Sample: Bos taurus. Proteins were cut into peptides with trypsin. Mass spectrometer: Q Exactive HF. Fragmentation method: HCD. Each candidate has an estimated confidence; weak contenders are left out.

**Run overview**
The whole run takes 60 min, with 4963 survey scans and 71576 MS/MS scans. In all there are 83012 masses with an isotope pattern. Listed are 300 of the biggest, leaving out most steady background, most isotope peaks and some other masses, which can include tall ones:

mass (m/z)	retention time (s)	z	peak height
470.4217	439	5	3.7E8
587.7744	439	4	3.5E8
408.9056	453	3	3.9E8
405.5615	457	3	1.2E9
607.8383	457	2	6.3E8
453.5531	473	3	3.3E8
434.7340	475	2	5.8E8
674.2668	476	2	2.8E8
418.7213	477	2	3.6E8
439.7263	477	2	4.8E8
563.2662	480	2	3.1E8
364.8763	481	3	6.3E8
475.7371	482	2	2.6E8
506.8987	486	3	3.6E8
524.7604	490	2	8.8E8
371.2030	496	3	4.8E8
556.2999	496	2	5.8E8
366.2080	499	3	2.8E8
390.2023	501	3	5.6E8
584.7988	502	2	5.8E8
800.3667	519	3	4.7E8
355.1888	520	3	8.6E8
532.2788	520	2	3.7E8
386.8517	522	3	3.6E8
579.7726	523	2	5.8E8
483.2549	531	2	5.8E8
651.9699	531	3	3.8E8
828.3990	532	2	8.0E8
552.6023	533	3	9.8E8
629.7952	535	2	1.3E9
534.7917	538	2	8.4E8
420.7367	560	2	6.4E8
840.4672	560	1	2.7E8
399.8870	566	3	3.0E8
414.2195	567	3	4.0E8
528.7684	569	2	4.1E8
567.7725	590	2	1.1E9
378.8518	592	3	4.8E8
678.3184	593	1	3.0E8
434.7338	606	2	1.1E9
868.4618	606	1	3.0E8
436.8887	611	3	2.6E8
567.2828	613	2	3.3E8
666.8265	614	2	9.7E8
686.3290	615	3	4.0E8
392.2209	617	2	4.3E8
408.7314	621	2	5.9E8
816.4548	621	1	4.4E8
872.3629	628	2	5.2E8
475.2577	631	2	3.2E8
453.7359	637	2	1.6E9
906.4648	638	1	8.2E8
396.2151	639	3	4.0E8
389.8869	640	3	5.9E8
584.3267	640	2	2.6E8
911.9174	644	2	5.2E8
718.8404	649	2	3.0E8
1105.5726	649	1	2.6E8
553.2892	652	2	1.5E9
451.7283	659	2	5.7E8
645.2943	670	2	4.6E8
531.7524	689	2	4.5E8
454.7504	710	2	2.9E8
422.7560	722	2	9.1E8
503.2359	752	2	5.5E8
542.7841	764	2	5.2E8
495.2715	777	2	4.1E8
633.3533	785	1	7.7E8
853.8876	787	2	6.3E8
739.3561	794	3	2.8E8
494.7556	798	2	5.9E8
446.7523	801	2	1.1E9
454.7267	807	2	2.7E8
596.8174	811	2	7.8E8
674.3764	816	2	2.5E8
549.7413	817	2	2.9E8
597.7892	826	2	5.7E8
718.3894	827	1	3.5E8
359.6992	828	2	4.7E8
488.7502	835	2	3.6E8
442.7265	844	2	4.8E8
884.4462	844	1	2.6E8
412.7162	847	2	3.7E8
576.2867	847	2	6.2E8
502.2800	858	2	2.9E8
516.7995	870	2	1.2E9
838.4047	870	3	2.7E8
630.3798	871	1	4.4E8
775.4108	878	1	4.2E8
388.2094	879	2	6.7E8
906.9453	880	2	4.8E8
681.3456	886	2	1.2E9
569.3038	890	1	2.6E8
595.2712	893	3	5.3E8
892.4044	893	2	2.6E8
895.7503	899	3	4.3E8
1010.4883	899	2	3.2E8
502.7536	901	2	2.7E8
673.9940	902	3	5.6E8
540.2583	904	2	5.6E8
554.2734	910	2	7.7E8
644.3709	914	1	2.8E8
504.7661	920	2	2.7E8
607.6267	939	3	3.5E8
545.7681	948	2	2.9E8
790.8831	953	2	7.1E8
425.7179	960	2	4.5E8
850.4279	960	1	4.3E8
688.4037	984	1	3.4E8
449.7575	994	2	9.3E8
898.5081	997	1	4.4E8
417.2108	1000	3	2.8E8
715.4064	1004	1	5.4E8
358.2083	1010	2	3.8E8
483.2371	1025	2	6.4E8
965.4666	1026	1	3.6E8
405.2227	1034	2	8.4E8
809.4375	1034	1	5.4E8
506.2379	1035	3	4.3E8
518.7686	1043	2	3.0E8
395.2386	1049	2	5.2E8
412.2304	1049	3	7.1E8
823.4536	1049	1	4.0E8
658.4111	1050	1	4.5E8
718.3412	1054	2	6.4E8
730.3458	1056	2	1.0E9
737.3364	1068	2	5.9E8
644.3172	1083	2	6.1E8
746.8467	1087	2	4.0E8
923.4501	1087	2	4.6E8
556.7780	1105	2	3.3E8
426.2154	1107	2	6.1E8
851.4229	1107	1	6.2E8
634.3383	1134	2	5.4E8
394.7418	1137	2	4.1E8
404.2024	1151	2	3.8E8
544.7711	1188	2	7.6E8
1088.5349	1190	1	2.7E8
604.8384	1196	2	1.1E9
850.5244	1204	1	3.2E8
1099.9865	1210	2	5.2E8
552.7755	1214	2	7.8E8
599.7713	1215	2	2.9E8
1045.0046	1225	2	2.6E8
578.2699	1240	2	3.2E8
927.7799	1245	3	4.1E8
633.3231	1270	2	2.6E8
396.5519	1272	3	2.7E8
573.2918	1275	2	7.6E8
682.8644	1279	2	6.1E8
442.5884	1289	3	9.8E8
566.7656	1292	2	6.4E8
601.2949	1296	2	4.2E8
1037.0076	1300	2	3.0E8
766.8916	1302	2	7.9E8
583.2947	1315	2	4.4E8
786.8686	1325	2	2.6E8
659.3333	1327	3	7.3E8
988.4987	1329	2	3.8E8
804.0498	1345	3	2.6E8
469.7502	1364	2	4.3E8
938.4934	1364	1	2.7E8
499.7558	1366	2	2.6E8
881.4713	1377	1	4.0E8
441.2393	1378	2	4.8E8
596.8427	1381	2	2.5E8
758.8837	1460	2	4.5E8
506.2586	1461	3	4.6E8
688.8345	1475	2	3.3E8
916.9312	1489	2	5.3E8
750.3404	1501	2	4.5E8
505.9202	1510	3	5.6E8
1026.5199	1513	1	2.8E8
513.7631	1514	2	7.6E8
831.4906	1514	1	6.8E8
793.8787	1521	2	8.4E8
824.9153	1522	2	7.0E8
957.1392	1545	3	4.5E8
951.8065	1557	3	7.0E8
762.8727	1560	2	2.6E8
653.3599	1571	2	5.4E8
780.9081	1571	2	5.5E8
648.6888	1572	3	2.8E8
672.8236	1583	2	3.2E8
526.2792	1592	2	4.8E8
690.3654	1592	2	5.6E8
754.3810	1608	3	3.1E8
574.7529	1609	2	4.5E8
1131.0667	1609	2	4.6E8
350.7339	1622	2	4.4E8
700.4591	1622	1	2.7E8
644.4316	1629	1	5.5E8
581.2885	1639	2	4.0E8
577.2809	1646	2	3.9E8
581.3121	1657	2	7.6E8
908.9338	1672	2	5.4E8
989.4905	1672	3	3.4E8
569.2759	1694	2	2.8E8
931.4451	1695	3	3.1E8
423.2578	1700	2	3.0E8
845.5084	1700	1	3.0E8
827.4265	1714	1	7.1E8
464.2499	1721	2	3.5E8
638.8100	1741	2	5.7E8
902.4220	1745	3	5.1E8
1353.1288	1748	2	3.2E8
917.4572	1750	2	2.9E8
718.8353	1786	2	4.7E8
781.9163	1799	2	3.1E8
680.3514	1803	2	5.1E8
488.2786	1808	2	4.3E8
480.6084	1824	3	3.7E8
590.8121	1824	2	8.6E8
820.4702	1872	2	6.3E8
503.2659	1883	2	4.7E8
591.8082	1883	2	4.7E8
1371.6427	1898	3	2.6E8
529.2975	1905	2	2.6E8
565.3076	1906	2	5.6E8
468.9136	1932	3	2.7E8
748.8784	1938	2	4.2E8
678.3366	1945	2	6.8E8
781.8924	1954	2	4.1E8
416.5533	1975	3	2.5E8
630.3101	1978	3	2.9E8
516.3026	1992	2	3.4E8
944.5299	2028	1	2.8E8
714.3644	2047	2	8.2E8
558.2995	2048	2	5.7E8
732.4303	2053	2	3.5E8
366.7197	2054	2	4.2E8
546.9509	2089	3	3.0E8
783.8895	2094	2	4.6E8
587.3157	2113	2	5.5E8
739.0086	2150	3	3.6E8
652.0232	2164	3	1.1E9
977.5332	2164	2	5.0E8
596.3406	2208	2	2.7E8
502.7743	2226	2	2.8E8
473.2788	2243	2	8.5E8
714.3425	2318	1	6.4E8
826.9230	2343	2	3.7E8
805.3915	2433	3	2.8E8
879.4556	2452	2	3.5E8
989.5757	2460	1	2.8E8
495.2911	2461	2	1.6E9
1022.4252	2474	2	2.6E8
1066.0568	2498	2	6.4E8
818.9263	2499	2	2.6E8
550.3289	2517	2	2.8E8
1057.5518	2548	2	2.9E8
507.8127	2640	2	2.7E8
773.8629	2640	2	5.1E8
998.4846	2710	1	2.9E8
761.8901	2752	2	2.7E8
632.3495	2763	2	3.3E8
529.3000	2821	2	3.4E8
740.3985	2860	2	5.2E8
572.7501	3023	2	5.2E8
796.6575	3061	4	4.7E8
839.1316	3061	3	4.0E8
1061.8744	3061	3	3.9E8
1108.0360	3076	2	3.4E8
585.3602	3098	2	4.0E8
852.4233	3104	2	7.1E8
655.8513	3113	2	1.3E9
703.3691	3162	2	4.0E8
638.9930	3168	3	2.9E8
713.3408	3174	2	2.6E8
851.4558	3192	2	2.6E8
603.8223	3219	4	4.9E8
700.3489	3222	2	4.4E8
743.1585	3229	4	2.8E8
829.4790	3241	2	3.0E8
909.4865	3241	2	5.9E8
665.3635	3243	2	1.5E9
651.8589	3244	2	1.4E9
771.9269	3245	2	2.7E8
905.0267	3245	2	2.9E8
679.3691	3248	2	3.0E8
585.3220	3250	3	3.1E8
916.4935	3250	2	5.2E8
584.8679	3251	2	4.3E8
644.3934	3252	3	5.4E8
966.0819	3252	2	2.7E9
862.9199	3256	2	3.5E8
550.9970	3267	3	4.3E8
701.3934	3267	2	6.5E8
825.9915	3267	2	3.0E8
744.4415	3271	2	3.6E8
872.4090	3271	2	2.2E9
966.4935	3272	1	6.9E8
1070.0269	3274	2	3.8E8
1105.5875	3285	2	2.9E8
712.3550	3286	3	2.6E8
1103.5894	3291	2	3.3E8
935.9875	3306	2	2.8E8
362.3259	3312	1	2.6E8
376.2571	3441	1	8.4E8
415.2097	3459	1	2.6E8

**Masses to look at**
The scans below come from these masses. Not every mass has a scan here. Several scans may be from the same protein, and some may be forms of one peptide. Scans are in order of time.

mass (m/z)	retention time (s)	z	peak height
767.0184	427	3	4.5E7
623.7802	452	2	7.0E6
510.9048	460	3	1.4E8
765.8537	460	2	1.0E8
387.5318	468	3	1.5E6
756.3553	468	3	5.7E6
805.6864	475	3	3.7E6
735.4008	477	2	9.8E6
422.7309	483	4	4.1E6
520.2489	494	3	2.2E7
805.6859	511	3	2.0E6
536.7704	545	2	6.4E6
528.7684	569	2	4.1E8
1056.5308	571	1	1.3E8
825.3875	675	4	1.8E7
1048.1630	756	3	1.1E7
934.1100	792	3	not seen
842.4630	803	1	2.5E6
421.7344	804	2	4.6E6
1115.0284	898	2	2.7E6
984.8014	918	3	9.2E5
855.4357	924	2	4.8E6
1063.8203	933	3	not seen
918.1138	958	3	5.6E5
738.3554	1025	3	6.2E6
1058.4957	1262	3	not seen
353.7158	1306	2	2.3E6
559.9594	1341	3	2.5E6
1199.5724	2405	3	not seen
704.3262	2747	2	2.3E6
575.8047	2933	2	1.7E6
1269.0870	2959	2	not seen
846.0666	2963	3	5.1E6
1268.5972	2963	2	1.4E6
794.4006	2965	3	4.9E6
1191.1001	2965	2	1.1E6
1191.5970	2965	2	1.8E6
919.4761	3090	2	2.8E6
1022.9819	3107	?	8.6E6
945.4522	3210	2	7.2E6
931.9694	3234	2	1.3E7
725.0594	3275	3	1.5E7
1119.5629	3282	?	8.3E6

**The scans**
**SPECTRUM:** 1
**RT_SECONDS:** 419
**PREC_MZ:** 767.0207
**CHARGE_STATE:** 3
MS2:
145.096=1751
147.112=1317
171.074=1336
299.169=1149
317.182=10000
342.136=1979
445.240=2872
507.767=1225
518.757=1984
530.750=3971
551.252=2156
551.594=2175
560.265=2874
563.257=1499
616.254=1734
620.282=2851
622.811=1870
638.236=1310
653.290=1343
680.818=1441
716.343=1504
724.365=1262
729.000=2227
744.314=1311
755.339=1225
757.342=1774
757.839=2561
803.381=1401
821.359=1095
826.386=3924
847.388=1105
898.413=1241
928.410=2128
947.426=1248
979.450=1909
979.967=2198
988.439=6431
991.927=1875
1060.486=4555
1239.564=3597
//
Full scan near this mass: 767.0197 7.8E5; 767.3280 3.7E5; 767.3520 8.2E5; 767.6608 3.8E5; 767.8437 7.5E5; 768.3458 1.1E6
Best hit: GGP[+15.9949]GGP[+15.9949]GP[+15.9949]KGDKGEP[+15.9949]GSSGVDGAP[+15.9949]GK
Chance of being right: 35%
Other contenders: none of these (65%)
Marked peaks: 147.112 [y1]; 317.182 [y3]; 445.240 [y5]; 560.265 [y6]; 803.381 [y9]; 947.426 [y11]; 1060.486 [y12]; 530.750 [y12++]; 979.450 [y21++]; 729.000 [y24+++]; 342.136 [b5]; 1239.564 [b14]; 620.282 [b14++]; 991.927 [b23++]; 299.169 [y3-H2O]; 171.074 [internal GP[+15.9949]]

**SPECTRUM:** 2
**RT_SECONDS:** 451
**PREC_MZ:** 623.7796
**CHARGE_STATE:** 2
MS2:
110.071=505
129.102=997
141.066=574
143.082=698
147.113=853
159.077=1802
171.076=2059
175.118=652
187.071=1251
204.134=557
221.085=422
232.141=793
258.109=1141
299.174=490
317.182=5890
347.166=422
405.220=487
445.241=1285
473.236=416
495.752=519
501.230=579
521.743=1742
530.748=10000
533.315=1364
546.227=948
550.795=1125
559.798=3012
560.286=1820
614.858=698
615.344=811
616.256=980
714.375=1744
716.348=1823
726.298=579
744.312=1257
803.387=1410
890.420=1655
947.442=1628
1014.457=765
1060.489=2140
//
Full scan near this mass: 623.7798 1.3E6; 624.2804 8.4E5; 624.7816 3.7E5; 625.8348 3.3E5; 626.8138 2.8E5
Best hit: GEP[+15.9949]GSSGVDGAP[+15.9949]GK
Chance of being right: 90%
Marked peaks: 147.113 [y1]; 204.134 [y2]; 317.182 [y3]; 445.241 [y5]; 803.387 [y9]; 890.420 [y10]; 947.442 [y11]; 1060.489 [y12]; 530.748 [y12++]; 187.071 [b2]; 129.102 [y1-H2O]; 299.174 [y3-H2O]; 521.743 [y12-H2O++]; 159.077 [a2]; 143.082 [internal P[+15.9949]G-CO]; 171.076 [internal P[+15.9949]G]; 258.109 [internal P[+15.9949]GS]; 501.230 [internal P[+15.9949]GSSGV]

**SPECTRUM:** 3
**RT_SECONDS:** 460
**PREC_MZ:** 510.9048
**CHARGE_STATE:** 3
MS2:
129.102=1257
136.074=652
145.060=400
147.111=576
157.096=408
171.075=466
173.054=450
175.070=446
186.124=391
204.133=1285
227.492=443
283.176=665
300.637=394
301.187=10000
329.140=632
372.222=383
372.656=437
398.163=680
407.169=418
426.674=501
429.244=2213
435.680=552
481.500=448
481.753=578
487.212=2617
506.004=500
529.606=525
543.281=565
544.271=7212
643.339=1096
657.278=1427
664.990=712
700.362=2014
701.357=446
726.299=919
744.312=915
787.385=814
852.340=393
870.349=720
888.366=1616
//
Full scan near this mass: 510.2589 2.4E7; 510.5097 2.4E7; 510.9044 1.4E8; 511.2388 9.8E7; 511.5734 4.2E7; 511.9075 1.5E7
Best hit: GDKGEP[+15.9949]GSSGVDGAPGK
Chance of being right: 90%
Marked peaks: 147.111 [y1]; 204.133 [y2]; 301.187 [y3]; 372.222 [y4]; 429.244 [y5]; 544.271 [y6]; 643.339 [y7]; 700.362 [y8]; 787.385 [y9]; 173.054 [b2]; 487.212 [b5]; 300.637 [b6++]; 657.278 [b7]; 329.140 [b7++]; 744.312 [b8]; 372.656 [b8++]; 888.366 [b10]; 129.102 [y1-H2O]; 186.124 [y2-H2O]; 283.176 [y3-H2O]; 171.075 [b4-NH3++]; 726.299 [b8-H2O]; 407.169 [b9-H2O++]; 870.349 [b10-H2O]; 435.680 [b10-H2O++]; 145.060 [a2]; 157.096 [internal GV]; 175.070 [internal SS]

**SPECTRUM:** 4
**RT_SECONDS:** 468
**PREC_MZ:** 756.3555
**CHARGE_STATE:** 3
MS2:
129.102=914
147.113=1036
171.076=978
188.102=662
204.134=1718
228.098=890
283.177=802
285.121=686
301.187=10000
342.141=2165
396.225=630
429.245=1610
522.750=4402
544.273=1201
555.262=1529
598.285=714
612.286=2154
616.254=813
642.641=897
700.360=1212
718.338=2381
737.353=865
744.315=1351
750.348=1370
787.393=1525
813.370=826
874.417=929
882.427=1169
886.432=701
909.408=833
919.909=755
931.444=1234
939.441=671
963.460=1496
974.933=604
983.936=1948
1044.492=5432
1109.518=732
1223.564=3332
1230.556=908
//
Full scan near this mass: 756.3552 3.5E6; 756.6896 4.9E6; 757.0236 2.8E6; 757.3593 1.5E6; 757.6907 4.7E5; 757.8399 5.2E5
Relative to scan 3, the neutral mass is about 736.35 Da heavier. Shared peaks include that scan's y1, y2, y3, y5, y6, y8 and y9. Moved by the same mass: that scan's b2 to 909.408 (b11 here), b5 to 1223.564 (b14 here).
Best hit: GGP[+15.9949]GGP[+15.9949]GPKGDKGEP[+15.9949]GSSGVDGAPGK
Chance of being right: 55%
Other contenders: GGP[+15.9949]GGPGP[+15.9949]KGDKGEP[+15.9949]GSSGVDGAPGK (20%); none of these (25%)
Marked peaks for the leading candidate: 147.113 [y1]; 204.134 [y2]; 301.187 [y3]; 429.245 [y5]; 544.273 [y6]; 700.360 [y8]; 787.393 [y9]; 874.417 [y10]; 931.444 [y11]; 1044.492 [y12]; 522.750 [y12++]; 1230.556 [y14]; 963.460 [y21++]; 718.338 [y24+++]; 228.098 [b3]; 285.121 [b4]; 342.141 [b5]; 737.353 [b9]; 909.408 [b11]; 1223.564 [b14]; 612.286 [b14++]; 919.909 [b21++]; 983.936 [b23++]; 129.102 [y1-H2O]; 283.177 [y3-H2O]; 974.933 [b23-H2O++]; 750.348 [prec-H2O+++]; 171.076 [internal GP[+15.9949]]; 396.225 [internal P[+15.9949]GPK]

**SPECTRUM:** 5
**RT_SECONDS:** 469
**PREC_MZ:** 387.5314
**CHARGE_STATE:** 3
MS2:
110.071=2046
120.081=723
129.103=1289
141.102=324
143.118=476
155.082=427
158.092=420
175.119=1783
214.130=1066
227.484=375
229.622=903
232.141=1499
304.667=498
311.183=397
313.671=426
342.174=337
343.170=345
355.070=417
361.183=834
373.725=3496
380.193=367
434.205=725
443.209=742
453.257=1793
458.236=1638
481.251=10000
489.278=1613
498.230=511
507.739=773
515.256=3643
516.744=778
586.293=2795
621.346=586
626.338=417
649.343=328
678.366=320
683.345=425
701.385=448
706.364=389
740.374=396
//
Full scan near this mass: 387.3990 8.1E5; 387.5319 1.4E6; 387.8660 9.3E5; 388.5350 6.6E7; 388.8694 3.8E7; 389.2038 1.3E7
Best hit: KFGSDHTGVGR
Chance of being right: 99%
Marked peaks: 175.119 [y1]; 232.141 [y2]; 489.278 [y5]; 626.338 [y6]; 313.671 [y6++]; 443.209 [y9++]; 516.744 [y10++]; 158.092 [y1-NH3]; 214.130 [y2-H2O]; 304.667 [y6-H2O++]; 434.205 [y9-H2O++]; 507.739 [y10-H2O++]; 110.071 [imm. H]; 120.081 [imm. F]

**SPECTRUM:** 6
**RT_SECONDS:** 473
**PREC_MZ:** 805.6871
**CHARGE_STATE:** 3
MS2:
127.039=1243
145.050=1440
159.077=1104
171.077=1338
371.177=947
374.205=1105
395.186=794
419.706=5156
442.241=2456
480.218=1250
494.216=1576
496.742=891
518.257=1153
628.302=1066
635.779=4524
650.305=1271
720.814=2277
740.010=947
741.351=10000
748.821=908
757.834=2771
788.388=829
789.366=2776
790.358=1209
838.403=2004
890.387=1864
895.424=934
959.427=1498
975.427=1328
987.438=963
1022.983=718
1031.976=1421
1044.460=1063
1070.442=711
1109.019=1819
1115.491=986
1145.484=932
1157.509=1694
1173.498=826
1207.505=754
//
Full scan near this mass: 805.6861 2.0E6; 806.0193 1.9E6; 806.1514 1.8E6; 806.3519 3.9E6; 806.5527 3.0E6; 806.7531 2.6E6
Best hit: GEP[+15.9949]GPQGHAGAP[+15.9949]GP[+15.9949]P[+15.9949]GPP[+15.9949]GSDGSP[+15.9949]GGK
Chance of being right: 35%
Other contenders: none of these (65%)
Marked peaks: 374.205 [y4]; 518.257 [y6]; 890.387 [y10]; 987.438 [y11]; 494.216 [y11++]; 1044.460 [y12]; 1157.509 [y13]; 635.779 [y14++]; 720.814 [y16++]; 975.427 [b11]; 1145.484 [b13]; 159.077 [a2]

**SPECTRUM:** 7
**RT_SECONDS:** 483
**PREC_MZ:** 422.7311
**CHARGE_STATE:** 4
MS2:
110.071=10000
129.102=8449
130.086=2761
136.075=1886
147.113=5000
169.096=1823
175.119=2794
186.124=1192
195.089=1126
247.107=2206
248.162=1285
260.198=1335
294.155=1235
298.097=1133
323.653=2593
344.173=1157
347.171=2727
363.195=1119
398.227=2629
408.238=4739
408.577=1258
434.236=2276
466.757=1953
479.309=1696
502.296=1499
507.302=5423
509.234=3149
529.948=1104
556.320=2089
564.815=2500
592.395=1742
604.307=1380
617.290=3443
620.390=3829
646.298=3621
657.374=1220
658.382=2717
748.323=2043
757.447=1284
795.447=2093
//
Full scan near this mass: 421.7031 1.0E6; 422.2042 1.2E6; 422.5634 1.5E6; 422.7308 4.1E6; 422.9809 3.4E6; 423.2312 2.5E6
Best hit: unidentified

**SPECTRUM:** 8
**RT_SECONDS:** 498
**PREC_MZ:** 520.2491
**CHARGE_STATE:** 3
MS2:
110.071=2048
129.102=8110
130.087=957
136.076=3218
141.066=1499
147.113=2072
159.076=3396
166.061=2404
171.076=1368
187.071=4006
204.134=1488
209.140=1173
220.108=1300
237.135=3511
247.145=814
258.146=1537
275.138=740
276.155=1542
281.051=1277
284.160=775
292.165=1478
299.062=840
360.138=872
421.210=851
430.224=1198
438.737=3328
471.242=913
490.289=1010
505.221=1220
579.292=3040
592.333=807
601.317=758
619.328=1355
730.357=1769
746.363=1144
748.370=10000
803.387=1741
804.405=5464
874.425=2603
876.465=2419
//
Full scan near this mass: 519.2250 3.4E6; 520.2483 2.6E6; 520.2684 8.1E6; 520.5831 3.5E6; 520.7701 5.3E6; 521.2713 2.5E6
Best hit: GEAGSP[+15.9949]GIAGP[+15.9949]KGEDGK
Chance of being right: 70%
Other contenders: none of these (30%)
Marked peaks: 147.113 [y1]; 204.134 [y2]; 505.221 [y5]; 746.363 [y7]; 803.387 [y8]; 874.425 [y9]; 579.292 [y12++]; 187.071 [b2]; 129.102 [y1-H2O]; 130.087 [y1-NH3]; 159.076 [a2]; 284.160 [internal P[+15.9949]GI]

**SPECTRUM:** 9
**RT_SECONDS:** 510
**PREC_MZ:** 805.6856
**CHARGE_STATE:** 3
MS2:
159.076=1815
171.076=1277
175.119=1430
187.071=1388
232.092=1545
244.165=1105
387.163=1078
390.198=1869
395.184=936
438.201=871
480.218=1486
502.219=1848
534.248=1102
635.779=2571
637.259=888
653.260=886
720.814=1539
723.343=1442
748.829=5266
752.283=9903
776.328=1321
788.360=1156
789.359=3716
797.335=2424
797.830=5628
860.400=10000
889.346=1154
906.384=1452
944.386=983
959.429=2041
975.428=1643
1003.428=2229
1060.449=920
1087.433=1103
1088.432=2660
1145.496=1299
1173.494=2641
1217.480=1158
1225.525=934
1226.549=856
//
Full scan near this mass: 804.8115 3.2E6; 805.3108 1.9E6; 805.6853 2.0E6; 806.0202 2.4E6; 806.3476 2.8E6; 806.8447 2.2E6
Best hit: GEP[+15.9949]GPQGHAGAP[+15.9949]GPP[+15.9949]GP[+15.9949]P[+15.9949]GSDGSP[+15.9949]GGK
Chance of being right: 35%
Other contenders: none of these (65%)
Marked peaks: 1003.428 [y11]; 502.219 [y11++]; 1060.449 [y12]; 1173.494 [y13]; 635.779 [y14++]; 720.814 [y16++]; 187.071 [b2]; 776.328 [b8]; 975.428 [b11]; 1145.496 [b13]; 1225.525 [b14-NH3]; 159.076 [a2]; 438.201 [internal P[+15.9949]GPP[+15.9949]G]

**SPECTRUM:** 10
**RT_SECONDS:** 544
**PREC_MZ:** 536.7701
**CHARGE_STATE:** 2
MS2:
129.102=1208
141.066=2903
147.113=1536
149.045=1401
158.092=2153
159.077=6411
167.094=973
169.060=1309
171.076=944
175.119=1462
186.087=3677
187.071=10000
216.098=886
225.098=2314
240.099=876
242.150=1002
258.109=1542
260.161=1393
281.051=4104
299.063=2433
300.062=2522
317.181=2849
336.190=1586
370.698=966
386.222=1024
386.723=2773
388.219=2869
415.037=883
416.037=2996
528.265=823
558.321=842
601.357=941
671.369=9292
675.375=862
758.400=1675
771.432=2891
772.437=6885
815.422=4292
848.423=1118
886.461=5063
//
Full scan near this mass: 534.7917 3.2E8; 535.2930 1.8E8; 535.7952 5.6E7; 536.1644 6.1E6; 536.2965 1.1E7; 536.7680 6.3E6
Best hit: GEAGSP[+15.9949]GIAGP[+15.9949]K
Chance of being right: 90%
Marked peaks: 147.113 [y1]; 260.161 [y2]; 317.181 [y3]; 388.219 [y4]; 558.321 [y6]; 671.369 [y7]; 336.190 [y7++]; 758.400 [y8]; 815.422 [y9]; 886.461 [y10]; 187.071 [b2]; 258.109 [b3]; 129.102 [y1-H2O]; 242.150 [y2-H2O]; 370.698 [y8-H2O++]; 169.060 [b2-H2O]; 240.099 [b3-H2O]; 159.077 [a2]; 171.076 [internal P[+15.9949]G]; 216.098 [internal AGS]

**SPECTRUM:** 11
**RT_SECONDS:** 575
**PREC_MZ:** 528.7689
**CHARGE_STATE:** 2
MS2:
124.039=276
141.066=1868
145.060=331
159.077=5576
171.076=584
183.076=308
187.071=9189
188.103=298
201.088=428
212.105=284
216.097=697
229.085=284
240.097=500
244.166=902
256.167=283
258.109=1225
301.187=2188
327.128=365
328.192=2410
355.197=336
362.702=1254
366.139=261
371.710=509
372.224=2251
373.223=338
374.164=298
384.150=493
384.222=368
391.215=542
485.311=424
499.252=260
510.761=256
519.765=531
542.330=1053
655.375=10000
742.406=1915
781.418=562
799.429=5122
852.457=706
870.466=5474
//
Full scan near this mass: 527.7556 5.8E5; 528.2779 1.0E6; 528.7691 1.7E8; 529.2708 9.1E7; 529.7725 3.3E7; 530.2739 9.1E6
Against scan 10, the neutral mass is about 16.00 Da lighter. Recurring here: that scan's b2 and b3. Shifted by that mass: that scan's y2 to 244.166, y3 to 301.187, y4 to 372.224, y6 to 542.330, y7 to 655.375.
Best hit: GEAGSP[+15.9949]GIAGPK
Chance of being right: 90%
Marked peaks: 244.166 [y2]; 301.187 [y3]; 372.224 [y4]; 485.311 [y5]; 542.330 [y6]; 655.375 [y7]; 328.192 [y7++]; 742.406 [y8]; 371.710 [y8++]; 799.429 [y9]; 870.466 [y10]; 187.071 [b2]; 258.109 [b3]; 355.197 [y4-NH3]; 362.702 [y8-H2O++]; 781.418 [y9-H2O]; 391.215 [y9-H2O++]; 852.457 [y10-H2O]; 240.097 [b3-H2O]; 384.150 [b5-H2O]; 159.077 [a2]; 519.765 [prec-H2O++]; 145.060 [internal GS]; 171.076 [internal P[+15.9949]G]; 183.076 [internal EA-H2O]; 201.088 [internal EA]; 216.097 [internal AGS]

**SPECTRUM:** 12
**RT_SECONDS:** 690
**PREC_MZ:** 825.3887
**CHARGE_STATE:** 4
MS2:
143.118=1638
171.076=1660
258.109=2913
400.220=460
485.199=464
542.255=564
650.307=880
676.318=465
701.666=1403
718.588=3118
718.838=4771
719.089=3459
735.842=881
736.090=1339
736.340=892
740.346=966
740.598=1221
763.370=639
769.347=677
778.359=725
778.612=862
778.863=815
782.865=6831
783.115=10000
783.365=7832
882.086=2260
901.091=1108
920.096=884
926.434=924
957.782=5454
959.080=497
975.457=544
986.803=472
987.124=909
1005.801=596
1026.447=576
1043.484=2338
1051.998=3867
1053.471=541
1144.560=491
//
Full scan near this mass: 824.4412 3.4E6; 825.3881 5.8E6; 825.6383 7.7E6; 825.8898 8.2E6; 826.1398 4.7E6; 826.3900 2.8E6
Best hit: GIP[+15.9949]GSP[+15.9949]GGPGSDGKP[+15.9949]GPP[+15.9949]GSQGETGRP[+15.9949]GPP[+15.9949]GSPGPR
Chance of being right: 10%
Other contenders: GIP[+15.9949]GSP[+15.9949]GGPGSDGKP[+15.9949]GPPGSQGETGRP[+15.9949]GPP[+15.9949]GSP[+15.9949]GPR (10%); GIP[+15.9949]GSP[+15.9949]GGPGSDGKPGPPGSQGETGRP[+15.9949]GP[+15.9949]P[+15.9949]GSP[+15.9949]GPR (5%); GIP[+15.9949]GSP[+15.9949]GGPGSDGKPGPP[+15.9949]GSQGETGRP[+15.9949]GP[+15.9949]P[+15.9949]GSPGPR (5%); none of these (70%)
Marked peaks for the leading candidate: 1051.998 [y22++]; 701.666 [y22+++]; 1144.560 [y24++]; 763.370 [y24+++]; 882.086 [y28+++]; 901.091 [y29+++]; 920.096 [y30+++]; 957.782 [y31+++]; 986.803 [y32+++]; 1005.801 [y33+++]; 1043.484 [y34+++]; 782.865 [y34++++]; 143.118 [a2]; 258.109 [internal P[+15.9949]GS]; 485.199 [internal P[+15.9949]GSP[+15.9949]GG]; 542.255 [internal PGSDGK]; 783.115 [y34++++ 13C]; 783.365 [y34++++ 13C2]

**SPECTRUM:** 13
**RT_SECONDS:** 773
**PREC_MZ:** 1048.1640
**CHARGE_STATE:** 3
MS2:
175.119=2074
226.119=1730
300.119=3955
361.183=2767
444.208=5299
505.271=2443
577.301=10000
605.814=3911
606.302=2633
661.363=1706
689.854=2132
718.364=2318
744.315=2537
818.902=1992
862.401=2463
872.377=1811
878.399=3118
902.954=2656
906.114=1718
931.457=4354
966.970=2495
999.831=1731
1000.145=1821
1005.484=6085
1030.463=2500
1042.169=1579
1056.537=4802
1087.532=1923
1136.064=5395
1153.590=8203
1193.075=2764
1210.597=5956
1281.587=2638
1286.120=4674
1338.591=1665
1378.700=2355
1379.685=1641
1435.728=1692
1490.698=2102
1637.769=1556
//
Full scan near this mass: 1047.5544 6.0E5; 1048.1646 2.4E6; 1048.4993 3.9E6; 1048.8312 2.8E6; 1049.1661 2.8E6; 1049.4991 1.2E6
Best hit: unassigned

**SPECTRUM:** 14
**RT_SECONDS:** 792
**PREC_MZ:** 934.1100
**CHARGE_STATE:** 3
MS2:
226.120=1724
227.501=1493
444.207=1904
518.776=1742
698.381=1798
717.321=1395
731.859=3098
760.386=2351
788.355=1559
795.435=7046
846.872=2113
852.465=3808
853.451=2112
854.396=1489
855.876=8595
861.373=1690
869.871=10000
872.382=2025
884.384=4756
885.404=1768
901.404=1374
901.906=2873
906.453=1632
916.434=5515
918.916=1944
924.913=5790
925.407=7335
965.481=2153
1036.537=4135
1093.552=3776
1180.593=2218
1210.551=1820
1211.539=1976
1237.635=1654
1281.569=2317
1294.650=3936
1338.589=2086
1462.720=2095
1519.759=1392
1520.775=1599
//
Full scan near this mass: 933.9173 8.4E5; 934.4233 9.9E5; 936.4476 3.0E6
Best hit: GAP[+15.9949]GEKGEGGP[+15.9949]P[+15.9949]GAAGPAGGSGP[+15.9949]AGPP[+15.9949]GPQGVK
Chance of being right: 30%
Other contenders: none of these (70%)
Marked peaks: 698.381 [y7]; 795.435 [y8]; 852.465 [y9]; 1036.537 [y11]; 518.776 [y11++]; 1093.552 [y12]; 1180.593 [y13]; 1237.635 [y14]; 1294.650 [y15]; 1462.720 [y17]; 731.859 [y17++]; 1519.759 [y18]; 760.386 [y18++]; 916.434 [y22++]; 1210.551 [b14]; 1281.569 [b15]; 1338.589 [b16]; 854.396 [b21++]; 906.453 [y10-NH3]; 226.120 [internal PQ]; 444.207 [internal EKGE]; 1520.775 [y18 13C]

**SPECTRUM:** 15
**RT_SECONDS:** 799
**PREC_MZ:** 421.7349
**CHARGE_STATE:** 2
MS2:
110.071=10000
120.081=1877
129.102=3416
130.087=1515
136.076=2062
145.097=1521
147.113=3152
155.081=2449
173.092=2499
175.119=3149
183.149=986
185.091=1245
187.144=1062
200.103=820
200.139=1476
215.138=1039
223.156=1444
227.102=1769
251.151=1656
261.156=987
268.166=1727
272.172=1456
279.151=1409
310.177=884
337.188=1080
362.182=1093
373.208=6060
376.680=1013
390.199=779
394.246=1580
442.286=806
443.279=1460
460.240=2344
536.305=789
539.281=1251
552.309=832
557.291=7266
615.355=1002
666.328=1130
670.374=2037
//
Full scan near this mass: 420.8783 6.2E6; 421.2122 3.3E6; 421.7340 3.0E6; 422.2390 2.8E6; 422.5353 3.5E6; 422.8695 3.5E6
Best hit: ATLPSPEK
Chance of being right: 99%
Marked peaks: 147.113 [y1]; 373.208 [y3]; 460.240 [y4]; 557.291 [y5]; 279.151 [y5++]; 670.374 [y6]; 173.092 [b2]; 129.102 [y1-H2O]; 130.087 [y1-NH3]; 539.281 [y5-H2O]; 155.081 [b2-H2O]; 268.166 [b3-H2O]; 145.097 [a2]; 185.091 [internal PS]; 187.144 [internal TL-CO]; 215.138 [internal TL]; 227.102 [internal PE]

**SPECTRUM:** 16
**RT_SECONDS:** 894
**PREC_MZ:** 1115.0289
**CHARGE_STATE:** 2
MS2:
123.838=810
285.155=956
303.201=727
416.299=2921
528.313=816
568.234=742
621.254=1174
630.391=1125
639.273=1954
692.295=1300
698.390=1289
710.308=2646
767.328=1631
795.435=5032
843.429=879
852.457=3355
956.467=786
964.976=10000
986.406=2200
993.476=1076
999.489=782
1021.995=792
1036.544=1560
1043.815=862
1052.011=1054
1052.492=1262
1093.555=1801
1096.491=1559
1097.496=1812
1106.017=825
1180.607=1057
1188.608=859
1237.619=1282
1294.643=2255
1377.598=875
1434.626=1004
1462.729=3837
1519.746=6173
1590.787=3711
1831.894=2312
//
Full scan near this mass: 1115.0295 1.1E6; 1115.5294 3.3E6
Best hit: GEGGPP[+15.9949]GAAGPAGGSGP[+15.9949]AGPP[+15.9949]GPQGVK
Chance of being right: 70%
Other contenders: none of these (30%)
Marked peaks: 303.201 [y3]; 528.313 [y5]; 698.390 [y7]; 795.435 [y8]; 852.457 [y9]; 1036.544 [y11]; 1093.555 [y12]; 1180.607 [y13]; 1237.619 [y14]; 1294.643 [y15]; 1462.729 [y17]; 1519.746 [y18]; 1590.787 [y19]; 1831.894 [y22]; 964.976 [y23++]; 993.476 [y24++]; 1021.995 [y25++]; 568.234 [b7]; 639.273 [b8]; 710.308 [b9]; 767.328 [b10]; 1377.598 [b18]; 1434.626 [b19]; 956.467 [y23-NH3++]; 621.254 [b8-H2O]; 692.295 [b9-H2O]; 1106.017 [prec-H2O++]; 285.155 [internal QGV]

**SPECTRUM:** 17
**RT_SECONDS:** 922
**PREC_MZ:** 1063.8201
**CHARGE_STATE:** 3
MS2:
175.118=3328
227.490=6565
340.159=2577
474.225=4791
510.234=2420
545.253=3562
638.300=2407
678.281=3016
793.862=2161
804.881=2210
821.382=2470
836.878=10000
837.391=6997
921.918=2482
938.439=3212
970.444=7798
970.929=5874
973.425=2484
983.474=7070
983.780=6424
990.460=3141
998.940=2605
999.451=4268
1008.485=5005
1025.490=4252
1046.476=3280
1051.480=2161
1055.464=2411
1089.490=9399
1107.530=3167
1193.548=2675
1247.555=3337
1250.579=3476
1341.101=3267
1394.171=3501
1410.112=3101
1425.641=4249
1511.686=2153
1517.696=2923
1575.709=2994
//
Best hit: GGAGPP[+15.9949]GP[+15.9949]EGGKGAAGPP[+15.9949]GPP[+15.9949]GSAGTP[+15.9949]GLQGM[+15.9949]P[+15.9949]GER
Chance of being right: 35%
Other contenders: none of these (65%)
Marked peaks: 175.118 [y1]; 474.225 [y4]; 678.281 [y6]; 1089.490 [y10]; 545.253 [y10++]; 1247.555 [y12]; 1575.709 [y16]; 836.878 [y17++]; 921.918 [y19++]; 970.444 [y20++]; 998.940 [y21++]; 1425.641 [y31++]; 340.159 [b5]; 510.234 [b7]; 1051.480 [b13]; 1193.548 [b15]; 1250.579 [b16]; 1517.696 [b19]; 1025.490 [y10-CH4SO]; 804.881 [y17-CH4SO++]; 938.439 [y20-CH4SO++]; 990.460 [y21-NH3++]

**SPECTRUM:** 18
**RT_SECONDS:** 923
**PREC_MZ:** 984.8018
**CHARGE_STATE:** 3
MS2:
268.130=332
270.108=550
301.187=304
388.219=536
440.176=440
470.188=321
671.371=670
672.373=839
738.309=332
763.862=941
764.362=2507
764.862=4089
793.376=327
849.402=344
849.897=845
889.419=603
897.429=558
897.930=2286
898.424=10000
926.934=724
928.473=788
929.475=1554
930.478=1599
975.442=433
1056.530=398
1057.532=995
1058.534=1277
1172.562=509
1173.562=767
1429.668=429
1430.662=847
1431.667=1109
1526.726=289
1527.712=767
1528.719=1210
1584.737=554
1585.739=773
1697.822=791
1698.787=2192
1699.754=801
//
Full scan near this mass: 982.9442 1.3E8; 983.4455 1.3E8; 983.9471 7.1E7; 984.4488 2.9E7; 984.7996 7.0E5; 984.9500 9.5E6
Best hit: GLP[+15.9949]GEP[+15.9949]GPP[+15.9949]GPPGPP[+15.9949]GVP[+15.9949]GSDGIDGDKGP[+15.9949]PGK
Chance of being right: 15%
Other contenders: GLP[+15.9949]GEP[+15.9949]GPPGPP[+15.9949]GPP[+15.9949]GVP[+15.9949]GSDGIDGDKGP[+15.9949]PGK (15%); none of these (70%)
Marked peaks for the leading candidate: 301.187 [y3]; 1056.530 [y11]; 1527.712 [y16]; 764.362 [y16++]; 1584.737 [y17]; 1697.822 [y18]; 849.402 [y18++]; 897.930 [y19++]; 889.419 [b10-H2O]; 764.862 [y16++ 13C]; 1528.719 [y16 13C]; 1585.739 [y17 13C]

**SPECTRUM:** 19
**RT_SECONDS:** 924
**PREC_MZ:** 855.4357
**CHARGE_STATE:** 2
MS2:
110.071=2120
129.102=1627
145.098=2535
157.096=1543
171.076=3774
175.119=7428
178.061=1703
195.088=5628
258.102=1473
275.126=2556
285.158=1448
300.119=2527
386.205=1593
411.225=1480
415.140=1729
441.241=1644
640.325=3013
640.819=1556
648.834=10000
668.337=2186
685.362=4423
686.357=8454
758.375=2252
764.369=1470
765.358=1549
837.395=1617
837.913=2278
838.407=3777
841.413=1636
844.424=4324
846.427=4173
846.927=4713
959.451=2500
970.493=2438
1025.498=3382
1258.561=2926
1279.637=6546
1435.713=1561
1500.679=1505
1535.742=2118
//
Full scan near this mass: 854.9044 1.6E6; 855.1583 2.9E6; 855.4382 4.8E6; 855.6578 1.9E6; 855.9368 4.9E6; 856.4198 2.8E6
Best hit: GVAGEP[+15.9949]GRDGLP[+15.9949]GGP[+15.9949]GLR
Chance of being right: 40%
Other contenders: none of these (60%)
Marked peaks: 175.119 [y1]; 685.362 [y7]; 970.493 [y10]; 648.834 [y13++]; 157.096 [b2]; 285.158 [b4]; 1025.498 [b11]; 1535.742 [b17]; 441.241 [y4-NH3]; 668.337 [y7-NH3]; 1279.637 [y13-NH3]; 640.325 [y13-NH3++]; 129.102 [a2]; 846.427 [prec-H2O++]; 171.076 [internal P[+15.9949]G]; 300.119 [internal GEP[+15.9949]]; 846.927 [prec-H2O++ 13C]

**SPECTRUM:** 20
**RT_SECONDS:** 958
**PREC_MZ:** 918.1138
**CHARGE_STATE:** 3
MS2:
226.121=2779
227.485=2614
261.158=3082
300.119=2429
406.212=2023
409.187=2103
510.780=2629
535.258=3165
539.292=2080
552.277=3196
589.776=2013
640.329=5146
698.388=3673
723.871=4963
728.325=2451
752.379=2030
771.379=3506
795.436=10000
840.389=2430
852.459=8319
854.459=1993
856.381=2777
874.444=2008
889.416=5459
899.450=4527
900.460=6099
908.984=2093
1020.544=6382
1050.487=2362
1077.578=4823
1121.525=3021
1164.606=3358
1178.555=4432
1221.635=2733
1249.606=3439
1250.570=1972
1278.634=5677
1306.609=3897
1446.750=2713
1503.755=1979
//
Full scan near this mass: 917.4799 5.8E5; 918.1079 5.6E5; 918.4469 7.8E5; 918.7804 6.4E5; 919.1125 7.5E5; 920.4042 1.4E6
Best hit: GAP[+15.9949]GEKGEGGPPGAAGPAGGSGPAGPP[+15.9949]GPQGVK
Chance of being right: 25%
Other contenders: GAPGEKGEGGPP[+15.9949]GAAGPAGGSGPAGPP[+15.9949]GPQGVK (5%); none of these (70%)
Marked peaks for the leading candidate: 698.388 [y7]; 795.436 [y8]; 852.459 [y9]; 1020.544 [y11]; 510.780 [y11++]; 1077.578 [y12]; 539.292 [y12++]; 1164.606 [y13]; 1221.635 [y14]; 1278.634 [y15]; 1446.750 [y17]; 723.871 [y17++]; 1503.755 [y18]; 752.379 [y18++]; 900.460 [y22++]; 856.381 [b10]; 1050.487 [b12]; 1178.555 [b14]; 589.776 [b14++]; 1306.609 [b16]; 226.121 [internal PQ]; 300.119 [internal P[+15.9949]GE]; 552.277 [internal P[+15.9949]GPQGV]

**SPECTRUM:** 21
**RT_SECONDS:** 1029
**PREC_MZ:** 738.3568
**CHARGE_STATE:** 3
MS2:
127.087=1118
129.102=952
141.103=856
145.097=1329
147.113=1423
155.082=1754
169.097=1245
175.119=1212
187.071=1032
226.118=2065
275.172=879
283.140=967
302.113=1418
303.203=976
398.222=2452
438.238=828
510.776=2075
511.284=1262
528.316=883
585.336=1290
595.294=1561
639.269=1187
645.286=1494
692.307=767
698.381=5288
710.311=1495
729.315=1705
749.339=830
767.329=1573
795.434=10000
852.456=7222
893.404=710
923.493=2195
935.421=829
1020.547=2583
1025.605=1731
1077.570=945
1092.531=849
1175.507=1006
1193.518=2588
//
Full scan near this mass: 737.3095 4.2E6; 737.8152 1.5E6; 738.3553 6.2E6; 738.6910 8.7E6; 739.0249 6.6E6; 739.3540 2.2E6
Best hit: GEGGPP[+15.9949]GAAGPAGGSGPAGPP[+15.9949]GPQGVK
Chance of being right: 65%
Other contenders: none of these (35%)
Marked peaks: 147.113 [y1]; 303.203 [y3]; 528.316 [y5]; 585.336 [y6]; 698.381 [y7]; 795.434 [y8]; 398.222 [y8++]; 852.456 [y9]; 923.493 [y10]; 1020.547 [y11]; 510.776 [y11++]; 1077.570 [y12]; 187.071 [b2]; 639.269 [b8]; 710.311 [b9]; 767.329 [b10]; 935.421 [b12]; 1193.518 [b16]; 129.102 [y1-H2O]; 511.284 [y5-NH3]; 692.307 [b9-H2O]; 1175.507 [b16-H2O]; 127.087 [internal GP-CO]; 141.103 [internal PA-CO]; 155.082 [internal GP]; 169.097 [internal PA]; 226.118 [internal PQ]; 283.140 [internal GPQ]

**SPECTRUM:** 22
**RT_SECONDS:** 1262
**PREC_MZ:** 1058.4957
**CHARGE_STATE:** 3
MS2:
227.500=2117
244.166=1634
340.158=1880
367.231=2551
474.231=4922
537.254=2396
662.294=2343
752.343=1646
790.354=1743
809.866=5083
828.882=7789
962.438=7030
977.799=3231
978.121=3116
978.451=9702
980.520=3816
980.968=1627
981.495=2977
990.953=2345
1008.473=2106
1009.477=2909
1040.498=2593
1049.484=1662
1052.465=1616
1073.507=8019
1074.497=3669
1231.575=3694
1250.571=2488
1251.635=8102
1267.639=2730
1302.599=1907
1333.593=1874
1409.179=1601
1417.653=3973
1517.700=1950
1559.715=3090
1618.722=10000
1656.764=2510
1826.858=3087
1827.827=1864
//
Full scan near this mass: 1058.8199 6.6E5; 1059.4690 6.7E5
Best hit: GGAGPP[+15.9949]GP[+15.9949]EGGKGAAGPP[+15.9949]GPP[+15.9949]GSAGTP[+15.9949]GLQGMP[+15.9949]GER
Chance of being right: 30%
Other contenders: none of these (70%)
Marked peaks: 474.231 [y4]; 662.294 [y6]; 790.354 [y7]; 1073.507 [y10]; 537.254 [y10++]; 1231.575 [y12]; 1302.599 [y13]; 1559.715 [y16]; 1656.764 [y17]; 828.882 [y17++]; 1826.858 [y19]; 962.438 [y20++]; 990.953 [y21++]; 1417.653 [y31++]; 340.158 [b5]; 1250.571 [b16]; 1517.700 [b19]

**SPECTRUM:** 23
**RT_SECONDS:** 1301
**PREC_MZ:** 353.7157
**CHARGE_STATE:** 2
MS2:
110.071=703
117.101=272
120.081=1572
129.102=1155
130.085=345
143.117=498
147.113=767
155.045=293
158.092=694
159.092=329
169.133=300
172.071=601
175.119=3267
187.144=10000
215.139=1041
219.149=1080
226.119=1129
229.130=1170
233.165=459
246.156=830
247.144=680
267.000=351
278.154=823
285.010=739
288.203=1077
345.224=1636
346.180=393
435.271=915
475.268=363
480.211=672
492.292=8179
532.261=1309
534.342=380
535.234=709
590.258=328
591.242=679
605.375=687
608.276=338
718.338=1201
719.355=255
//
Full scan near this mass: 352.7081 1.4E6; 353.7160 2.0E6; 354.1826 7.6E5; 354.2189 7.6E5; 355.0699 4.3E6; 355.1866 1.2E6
Best hit: unassigned

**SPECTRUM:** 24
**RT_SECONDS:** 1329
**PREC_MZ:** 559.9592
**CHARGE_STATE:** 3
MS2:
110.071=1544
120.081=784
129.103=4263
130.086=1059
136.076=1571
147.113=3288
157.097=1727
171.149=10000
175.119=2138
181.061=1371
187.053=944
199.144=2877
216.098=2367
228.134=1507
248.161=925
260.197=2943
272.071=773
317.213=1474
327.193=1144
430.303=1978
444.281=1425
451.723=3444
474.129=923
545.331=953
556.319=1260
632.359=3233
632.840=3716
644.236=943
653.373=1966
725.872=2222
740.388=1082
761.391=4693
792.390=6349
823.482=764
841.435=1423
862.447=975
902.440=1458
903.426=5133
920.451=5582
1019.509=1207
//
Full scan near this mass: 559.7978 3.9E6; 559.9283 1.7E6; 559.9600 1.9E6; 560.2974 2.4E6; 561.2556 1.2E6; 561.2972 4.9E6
Best hit: GVAGEP[+15.9949]GRDGLPGGPGLR
Chance of being right: 35%
Other contenders: none of these (65%)
Marked peaks: 175.119 [y1]; 556.319 [y6]; 653.373 [y7]; 327.193 [y7++]; 823.482 [y9]; 632.840 [y13++]; 725.872 [y15++]; 761.391 [y16++]; 157.097 [b2]; 228.134 [b3]; 129.103 [a2]

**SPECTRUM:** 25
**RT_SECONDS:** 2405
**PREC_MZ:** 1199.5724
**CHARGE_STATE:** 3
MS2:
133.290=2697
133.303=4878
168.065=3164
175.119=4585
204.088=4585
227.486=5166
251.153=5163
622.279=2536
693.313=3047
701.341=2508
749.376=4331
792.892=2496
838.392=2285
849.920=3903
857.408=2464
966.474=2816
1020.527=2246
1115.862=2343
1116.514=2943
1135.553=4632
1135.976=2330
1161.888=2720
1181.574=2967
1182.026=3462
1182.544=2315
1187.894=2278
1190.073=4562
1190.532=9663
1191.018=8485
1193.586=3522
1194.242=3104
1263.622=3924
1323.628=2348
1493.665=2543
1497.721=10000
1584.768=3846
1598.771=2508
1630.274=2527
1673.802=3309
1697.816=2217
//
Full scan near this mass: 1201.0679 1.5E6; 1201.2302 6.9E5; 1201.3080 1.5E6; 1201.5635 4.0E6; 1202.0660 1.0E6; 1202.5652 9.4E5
Best hit: LHSFESHKDEIFQVQ[+0.9840]WSPHNETILASSGTDR
Chance of being right: 35%
Other contenders: LHSFESHKDEIFQVQWSPHNETILASSGTDR via the M+1 peak (25%); LHSFESHKDEIFQ[+0.9840]VQWSPHNETILASSGTDR (20%); none of these (20%)
Marked peaks for the leading candidate: 175.119 [y1]; 622.279 [y6]; 693.313 [y7]; 1020.527 [y10]; 1263.622 [y12]; 1497.721 [y14]; 749.376 [y14++]; 1584.768 [y15]; 792.892 [y15++]; 1630.274 [y28++]; 1673.802 [y29++]; 1161.888 [y30+++]; 251.153 [b2]; 838.392 [b7]; 966.474 [b8]; 1323.628 [b11]; 1598.771 [b13]; 1697.816 [b14]; 1193.586 [prec-H2O+++]

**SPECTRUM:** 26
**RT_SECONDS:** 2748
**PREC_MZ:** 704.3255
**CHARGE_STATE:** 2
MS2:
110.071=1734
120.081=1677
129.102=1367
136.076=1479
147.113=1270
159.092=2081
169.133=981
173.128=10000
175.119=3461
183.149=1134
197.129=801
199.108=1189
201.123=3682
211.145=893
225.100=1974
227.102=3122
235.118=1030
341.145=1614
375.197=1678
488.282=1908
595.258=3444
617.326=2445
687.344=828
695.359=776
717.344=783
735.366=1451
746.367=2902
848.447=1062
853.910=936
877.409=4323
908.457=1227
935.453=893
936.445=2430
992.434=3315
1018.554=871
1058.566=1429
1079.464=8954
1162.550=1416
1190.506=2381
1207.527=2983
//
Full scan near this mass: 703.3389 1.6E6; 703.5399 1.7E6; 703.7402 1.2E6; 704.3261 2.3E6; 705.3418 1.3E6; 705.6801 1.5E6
Best hit: SLQSDMEELAER
Chance of being right: 99%
Marked peaks: 175.119 [y1]; 375.197 [y3]; 488.282 [y4]; 617.326 [y5]; 746.367 [y6]; 877.409 [y7]; 992.434 [y8]; 1079.464 [y9]; 1207.527 [y10]; 201.123 [b2]; 1190.506 [y10-NH3]; 595.258 [y10-H2O++]; 173.128 [a2]

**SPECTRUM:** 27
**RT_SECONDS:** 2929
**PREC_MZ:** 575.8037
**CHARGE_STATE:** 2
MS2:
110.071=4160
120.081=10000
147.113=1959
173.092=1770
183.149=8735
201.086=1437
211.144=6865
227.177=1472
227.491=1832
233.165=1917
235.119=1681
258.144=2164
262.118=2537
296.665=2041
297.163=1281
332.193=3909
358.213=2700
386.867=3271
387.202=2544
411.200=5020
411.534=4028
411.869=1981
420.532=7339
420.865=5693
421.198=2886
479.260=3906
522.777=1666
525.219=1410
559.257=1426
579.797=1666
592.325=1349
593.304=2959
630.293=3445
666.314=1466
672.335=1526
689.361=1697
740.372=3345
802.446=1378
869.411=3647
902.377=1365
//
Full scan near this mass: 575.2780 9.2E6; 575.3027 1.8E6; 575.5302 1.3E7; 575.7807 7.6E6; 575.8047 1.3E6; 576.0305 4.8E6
Best hit: unidentified

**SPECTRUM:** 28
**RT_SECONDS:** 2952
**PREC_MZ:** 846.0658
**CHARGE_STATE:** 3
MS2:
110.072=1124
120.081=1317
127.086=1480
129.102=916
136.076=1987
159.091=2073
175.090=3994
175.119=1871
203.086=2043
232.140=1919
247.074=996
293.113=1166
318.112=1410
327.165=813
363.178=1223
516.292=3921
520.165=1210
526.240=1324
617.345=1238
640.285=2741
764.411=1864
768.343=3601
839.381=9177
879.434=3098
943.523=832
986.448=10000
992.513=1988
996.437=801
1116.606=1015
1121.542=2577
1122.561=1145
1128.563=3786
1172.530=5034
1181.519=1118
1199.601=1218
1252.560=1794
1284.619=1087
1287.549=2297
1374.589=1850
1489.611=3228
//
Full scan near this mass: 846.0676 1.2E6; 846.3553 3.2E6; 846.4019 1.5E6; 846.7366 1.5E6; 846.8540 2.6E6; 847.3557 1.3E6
Best hit: VTYHPDGPEGQAYEIDFTPPFR
Chance of being right: 90%
Marked peaks: 175.119 [y1]; 516.292 [y4]; 617.345 [y5]; 764.411 [y6]; 879.434 [y7]; 992.513 [y8]; 1121.542 [y9]; 1284.619 [y10]; 996.437 [b9]; 1181.519 [b11]; 1252.560 [b12]; 1172.530 [b21-H2O++]; 110.072 [imm. H]; 120.081 [imm. F]; 136.076 [imm. Y]
Looks chimeric with: AMDSDWFAQNYMGR/2 at m/z 846.35, with 203.086 [b2]; 232.140 [y2]; 318.112 [b3]; 363.178 [y3]; 526.240 [y4]; 640.285 [y5]; 768.343 [y6]; 839.381 [y7]; 986.448 [y8]; 1287.549 [y10]; 1374.589 [y11]; 1489.611 [y12]

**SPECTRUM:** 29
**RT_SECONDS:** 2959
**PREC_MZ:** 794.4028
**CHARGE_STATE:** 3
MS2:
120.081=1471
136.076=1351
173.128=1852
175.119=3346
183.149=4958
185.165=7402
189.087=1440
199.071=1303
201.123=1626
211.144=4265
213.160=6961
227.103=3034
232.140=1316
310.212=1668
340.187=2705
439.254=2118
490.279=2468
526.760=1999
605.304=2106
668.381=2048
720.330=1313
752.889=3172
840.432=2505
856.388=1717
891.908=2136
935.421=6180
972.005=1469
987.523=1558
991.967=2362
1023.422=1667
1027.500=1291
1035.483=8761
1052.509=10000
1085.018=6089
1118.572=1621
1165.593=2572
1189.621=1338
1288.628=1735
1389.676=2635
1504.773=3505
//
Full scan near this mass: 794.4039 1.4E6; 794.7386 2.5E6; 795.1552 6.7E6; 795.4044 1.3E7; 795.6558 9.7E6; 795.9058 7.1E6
Best hit: VLVSLSAGGRDESNYLDDALMR
Chance of being right: 90%
Marked peaks: 175.119 [y1]; 490.279 [y4]; 605.304 [y5]; 720.330 [y6]; 856.388 [y15++]; 891.908 [y16++]; 935.421 [y17++]; 991.967 [y18++]; 1035.483 [y19++]; 1085.018 [y20++]; 213.160 [b2]; 185.165 [a2]; 173.128 [internal SL-CO]; 201.123 [internal SL]; 136.076 [imm. Y]

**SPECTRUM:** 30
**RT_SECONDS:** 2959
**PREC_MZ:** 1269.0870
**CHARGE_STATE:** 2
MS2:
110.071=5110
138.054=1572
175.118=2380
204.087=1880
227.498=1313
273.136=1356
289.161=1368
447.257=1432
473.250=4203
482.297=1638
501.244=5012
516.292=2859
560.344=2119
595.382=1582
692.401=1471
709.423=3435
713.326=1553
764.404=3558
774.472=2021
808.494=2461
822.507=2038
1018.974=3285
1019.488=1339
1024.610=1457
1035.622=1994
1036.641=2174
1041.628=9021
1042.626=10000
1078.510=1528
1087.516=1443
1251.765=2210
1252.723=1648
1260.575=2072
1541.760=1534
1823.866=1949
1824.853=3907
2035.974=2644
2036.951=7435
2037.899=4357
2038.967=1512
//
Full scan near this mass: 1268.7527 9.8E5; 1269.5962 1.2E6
Relative to scan 28, the neutral mass is about 0.98 Da heavier. Shared peaks include that scan's y1, y4 and y6.
Best hit: VTYHPDGPEGQ[+0.9840]AYEIDFTPPFR
Chance of being right: 65%
Other contenders: VTYHPDGPEGQAYEIDFTPPFR via the M+1 peak (10%); none of these (25%)
Marked peaks for the leading candidate: 175.118 [y1]; 516.292 [y4]; 764.404 [y6]; 1824.853 [y16]; 2036.951 [y18]; 1018.974 [y18++]; 1087.516 [y19++]; 501.244 [b4]; 713.326 [b6]; 1078.510 [y19-H2O++]; 473.250 [a4]; 1260.575 [prec-NH3++]; 110.071 [imm. H]

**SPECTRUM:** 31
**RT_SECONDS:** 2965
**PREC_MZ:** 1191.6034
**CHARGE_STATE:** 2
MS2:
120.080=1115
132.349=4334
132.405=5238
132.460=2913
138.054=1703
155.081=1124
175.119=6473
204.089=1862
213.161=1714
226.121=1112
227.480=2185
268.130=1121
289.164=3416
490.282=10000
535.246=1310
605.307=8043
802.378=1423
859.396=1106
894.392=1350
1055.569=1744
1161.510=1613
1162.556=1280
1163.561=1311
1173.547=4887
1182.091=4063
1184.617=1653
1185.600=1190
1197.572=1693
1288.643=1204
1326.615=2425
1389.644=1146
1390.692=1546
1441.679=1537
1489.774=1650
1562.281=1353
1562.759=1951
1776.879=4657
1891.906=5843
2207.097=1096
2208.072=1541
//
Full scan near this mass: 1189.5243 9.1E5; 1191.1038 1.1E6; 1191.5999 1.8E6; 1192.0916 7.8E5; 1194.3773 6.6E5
Best hit: VLVSLSAGGRDESNYLDDALMR via the M+1 peak
Chance of being right: 90%
Marked peaks: 175.119 [y1]; 490.282 [y4]; 605.307 [y5]; 1197.572 [y10]; 1326.615 [y11]; 213.161 [b2]; 1055.569 [b11]; 1184.617 [b12]; 1776.879 [b17]; 1891.906 [b18]; 2207.097 [b21]; 1182.091 [prec-H2O++]

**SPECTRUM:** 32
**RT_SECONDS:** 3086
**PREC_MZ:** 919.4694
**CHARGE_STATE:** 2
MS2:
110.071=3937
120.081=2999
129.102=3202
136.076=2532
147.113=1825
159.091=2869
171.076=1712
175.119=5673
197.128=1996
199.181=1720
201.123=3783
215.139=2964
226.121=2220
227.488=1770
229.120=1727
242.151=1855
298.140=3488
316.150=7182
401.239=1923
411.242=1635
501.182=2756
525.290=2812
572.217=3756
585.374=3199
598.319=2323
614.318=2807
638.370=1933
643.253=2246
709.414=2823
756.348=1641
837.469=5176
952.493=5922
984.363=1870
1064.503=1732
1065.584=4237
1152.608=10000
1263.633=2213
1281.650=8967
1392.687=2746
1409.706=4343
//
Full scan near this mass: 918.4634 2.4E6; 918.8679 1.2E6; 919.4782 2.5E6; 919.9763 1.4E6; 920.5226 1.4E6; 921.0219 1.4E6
Best hit: LSDLQESLDQALNHVR
Chance of being right: 99%
Marked peaks: 175.119 [y1]; 411.242 [y3]; 525.290 [y4]; 638.370 [y5]; 709.414 [y6]; 837.469 [y7]; 952.493 [y8]; 1065.584 [y9]; 1152.608 [y10]; 1281.650 [y11]; 1409.706 [y12]; 201.123 [b2]; 316.150 [b3]; 1263.633 [y11-H2O]; 1392.687 [y12-NH3]; 298.140 [b3-H2O]; 756.348 [b7-NH3]; 229.120 [internal DL]; 242.151 [internal LQ]; 110.071 [imm. H]

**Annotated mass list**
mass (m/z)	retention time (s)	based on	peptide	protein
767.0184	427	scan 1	GGP[+15.9949]GGP[+15.9949]GP[+15.9949]KGDKGEP[+15.9949]GSSGVDGAP[+15.9949]GK (only a guess)	COL3A1, if the peptide is right
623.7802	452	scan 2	GEP[+15.9949]GSSGVDGAP[+15.9949]GK	COL3A1
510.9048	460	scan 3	GDKGEP[+15.9949]GSSGVDGAPGK	COL3A1
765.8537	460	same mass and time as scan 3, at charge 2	GDKGEP[+15.9949]GSSGVDGAPGK	COL3A1
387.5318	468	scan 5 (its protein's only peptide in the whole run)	KFGSDHTGVGR	SHFL (rests on one peptide)
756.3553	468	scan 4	GGP[+15.9949]GGP[+15.9949]GPKGDKGEP[+15.9949]GSSGVDGAPGK (uncertain)	COL3A1, if the peptide is right
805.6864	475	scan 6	GEP[+15.9949]GPQGHAGAP[+15.9949]GP[+15.9949]P[+15.9949]GPP[+15.9949]GSDGSP[+15.9949]GGK (only a guess)	COL3A1, if the peptide is right
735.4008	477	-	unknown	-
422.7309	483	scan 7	unknown	-
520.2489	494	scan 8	GEAGSP[+15.9949]GIAGP[+15.9949]KGEDGK (uncertain)	COL3A1, if the peptide is right
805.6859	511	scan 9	GEP[+15.9949]GPQGHAGAP[+15.9949]GPP[+15.9949]GP[+15.9949]P[+15.9949]GSDGSP[+15.9949]GGK (only a guess)	COL3A1, if the peptide is right
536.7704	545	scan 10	GEAGSP[+15.9949]GIAGP[+15.9949]K	COL3A1
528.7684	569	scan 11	GEAGSP[+15.9949]GIAGPK	COL3A1
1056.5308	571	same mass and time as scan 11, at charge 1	GEAGSP[+15.9949]GIAGPK	COL3A1
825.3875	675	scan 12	GIP[+15.9949]GSP[+15.9949]GGPGSDGKP[+15.9949]GPP[+15.9949]GSQGETGRP[+15.9949]GPP[+15.9949]GSPGPR (only a guess)	COL3A1 (or a close relative), if the peptide is right
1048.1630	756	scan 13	unknown	-
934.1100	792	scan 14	GAP[+15.9949]GEKGEGGP[+15.9949]P[+15.9949]GAAGPAGGSGP[+15.9949]AGPP[+15.9949]GPQGVK (only a guess)	COL3A1, if the peptide is right
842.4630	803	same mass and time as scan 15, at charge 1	ATLPSPEK	UBA1
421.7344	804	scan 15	ATLPSPEK	UBA1
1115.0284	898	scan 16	GEGGPP[+15.9949]GAAGPAGGSGP[+15.9949]AGPP[+15.9949]GPQGVK (uncertain)	COL3A1, if the peptide is right
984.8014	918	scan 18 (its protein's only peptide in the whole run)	GLP[+15.9949]GEP[+15.9949]GPP[+15.9949]GPPGPP[+15.9949]GVP[+15.9949]GSDGIDGDKGP[+15.9949]PGK (only a guess)	COL9A2, if the peptide is right (rests on one peptide)
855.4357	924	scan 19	GVAGEP[+15.9949]GRDGLP[+15.9949]GGP[+15.9949]GLR (only a guess)	COL3A1 (or a close relative), if the peptide is right
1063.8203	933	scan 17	GGAGPP[+15.9949]GP[+15.9949]EGGKGAAGPP[+15.9949]GPP[+15.9949]GSAGTP[+15.9949]GLQGM[+15.9949]P[+15.9949]GER (only a guess)	COL3A1, if the peptide is right
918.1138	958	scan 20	GAP[+15.9949]GEKGEGGPPGAAGPAGGSGPAGPP[+15.9949]GPQGVK (only a guess)	COL3A1, if the peptide is right
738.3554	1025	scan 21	GEGGPP[+15.9949]GAAGPAGGSGPAGPP[+15.9949]GPQGVK (uncertain)	COL3A1, if the peptide is right
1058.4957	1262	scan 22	GGAGPP[+15.9949]GP[+15.9949]EGGKGAAGPP[+15.9949]GPP[+15.9949]GSAGTP[+15.9949]GLQGMP[+15.9949]GER (only a guess)	COL3A1, if the peptide is right
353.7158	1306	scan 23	unknown	-
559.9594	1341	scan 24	GVAGEP[+15.9949]GRDGLPGGPGLR (only a guess)	COL3A1 (or a close relative), if the peptide is right
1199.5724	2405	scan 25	LHSFESHKDEIFQVQ[+0.9840]WSPHNETILASSGTDR (modification uncertain)	RBBP4
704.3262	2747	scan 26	SLQSDMEELAER	LAMA4
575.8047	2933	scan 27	unknown	-
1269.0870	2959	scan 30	VTYHPDGPEGQ[+0.9840]AYEIDFTPPFR (uncertain)	KARS1, if the peptide is right
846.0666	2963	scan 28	VTYHPDGPEGQAYEIDFTPPFR	KARS1
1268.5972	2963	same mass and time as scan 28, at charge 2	VTYHPDGPEGQAYEIDFTPPFR	KARS1
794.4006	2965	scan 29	VLVSLSAGGRDESNYLDDALMR	ANXA4
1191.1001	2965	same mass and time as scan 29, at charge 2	VLVSLSAGGRDESNYLDDALMR	ANXA4
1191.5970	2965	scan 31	VLVSLSAGGRDESNYLDDALMR via the M+1 peak	ANXA4
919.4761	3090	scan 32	LSDLQESLDQALNHVR	LAMA4
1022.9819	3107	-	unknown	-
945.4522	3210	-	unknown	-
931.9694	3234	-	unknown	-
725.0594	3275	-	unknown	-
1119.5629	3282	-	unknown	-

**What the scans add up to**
- Scans 2, 3, 10 and 11: 3 peptides of Collagen alpha-1(III) chain (COL3A1, P04258). These scans cover residues 294-305 and 585-601 of its 1049 residues. Scans 1, 4, 6, 8, 9, 12, 14, 16, 17, 19, 20, 21, 22 and 24 may belong here too.
- Scans 26 and 32: 2 peptides of Laminin subunit alpha-4 (LAMA4, A0A3Q1N9E9). These scans cover residues 348-359 and 485-500 of its 1824 residues.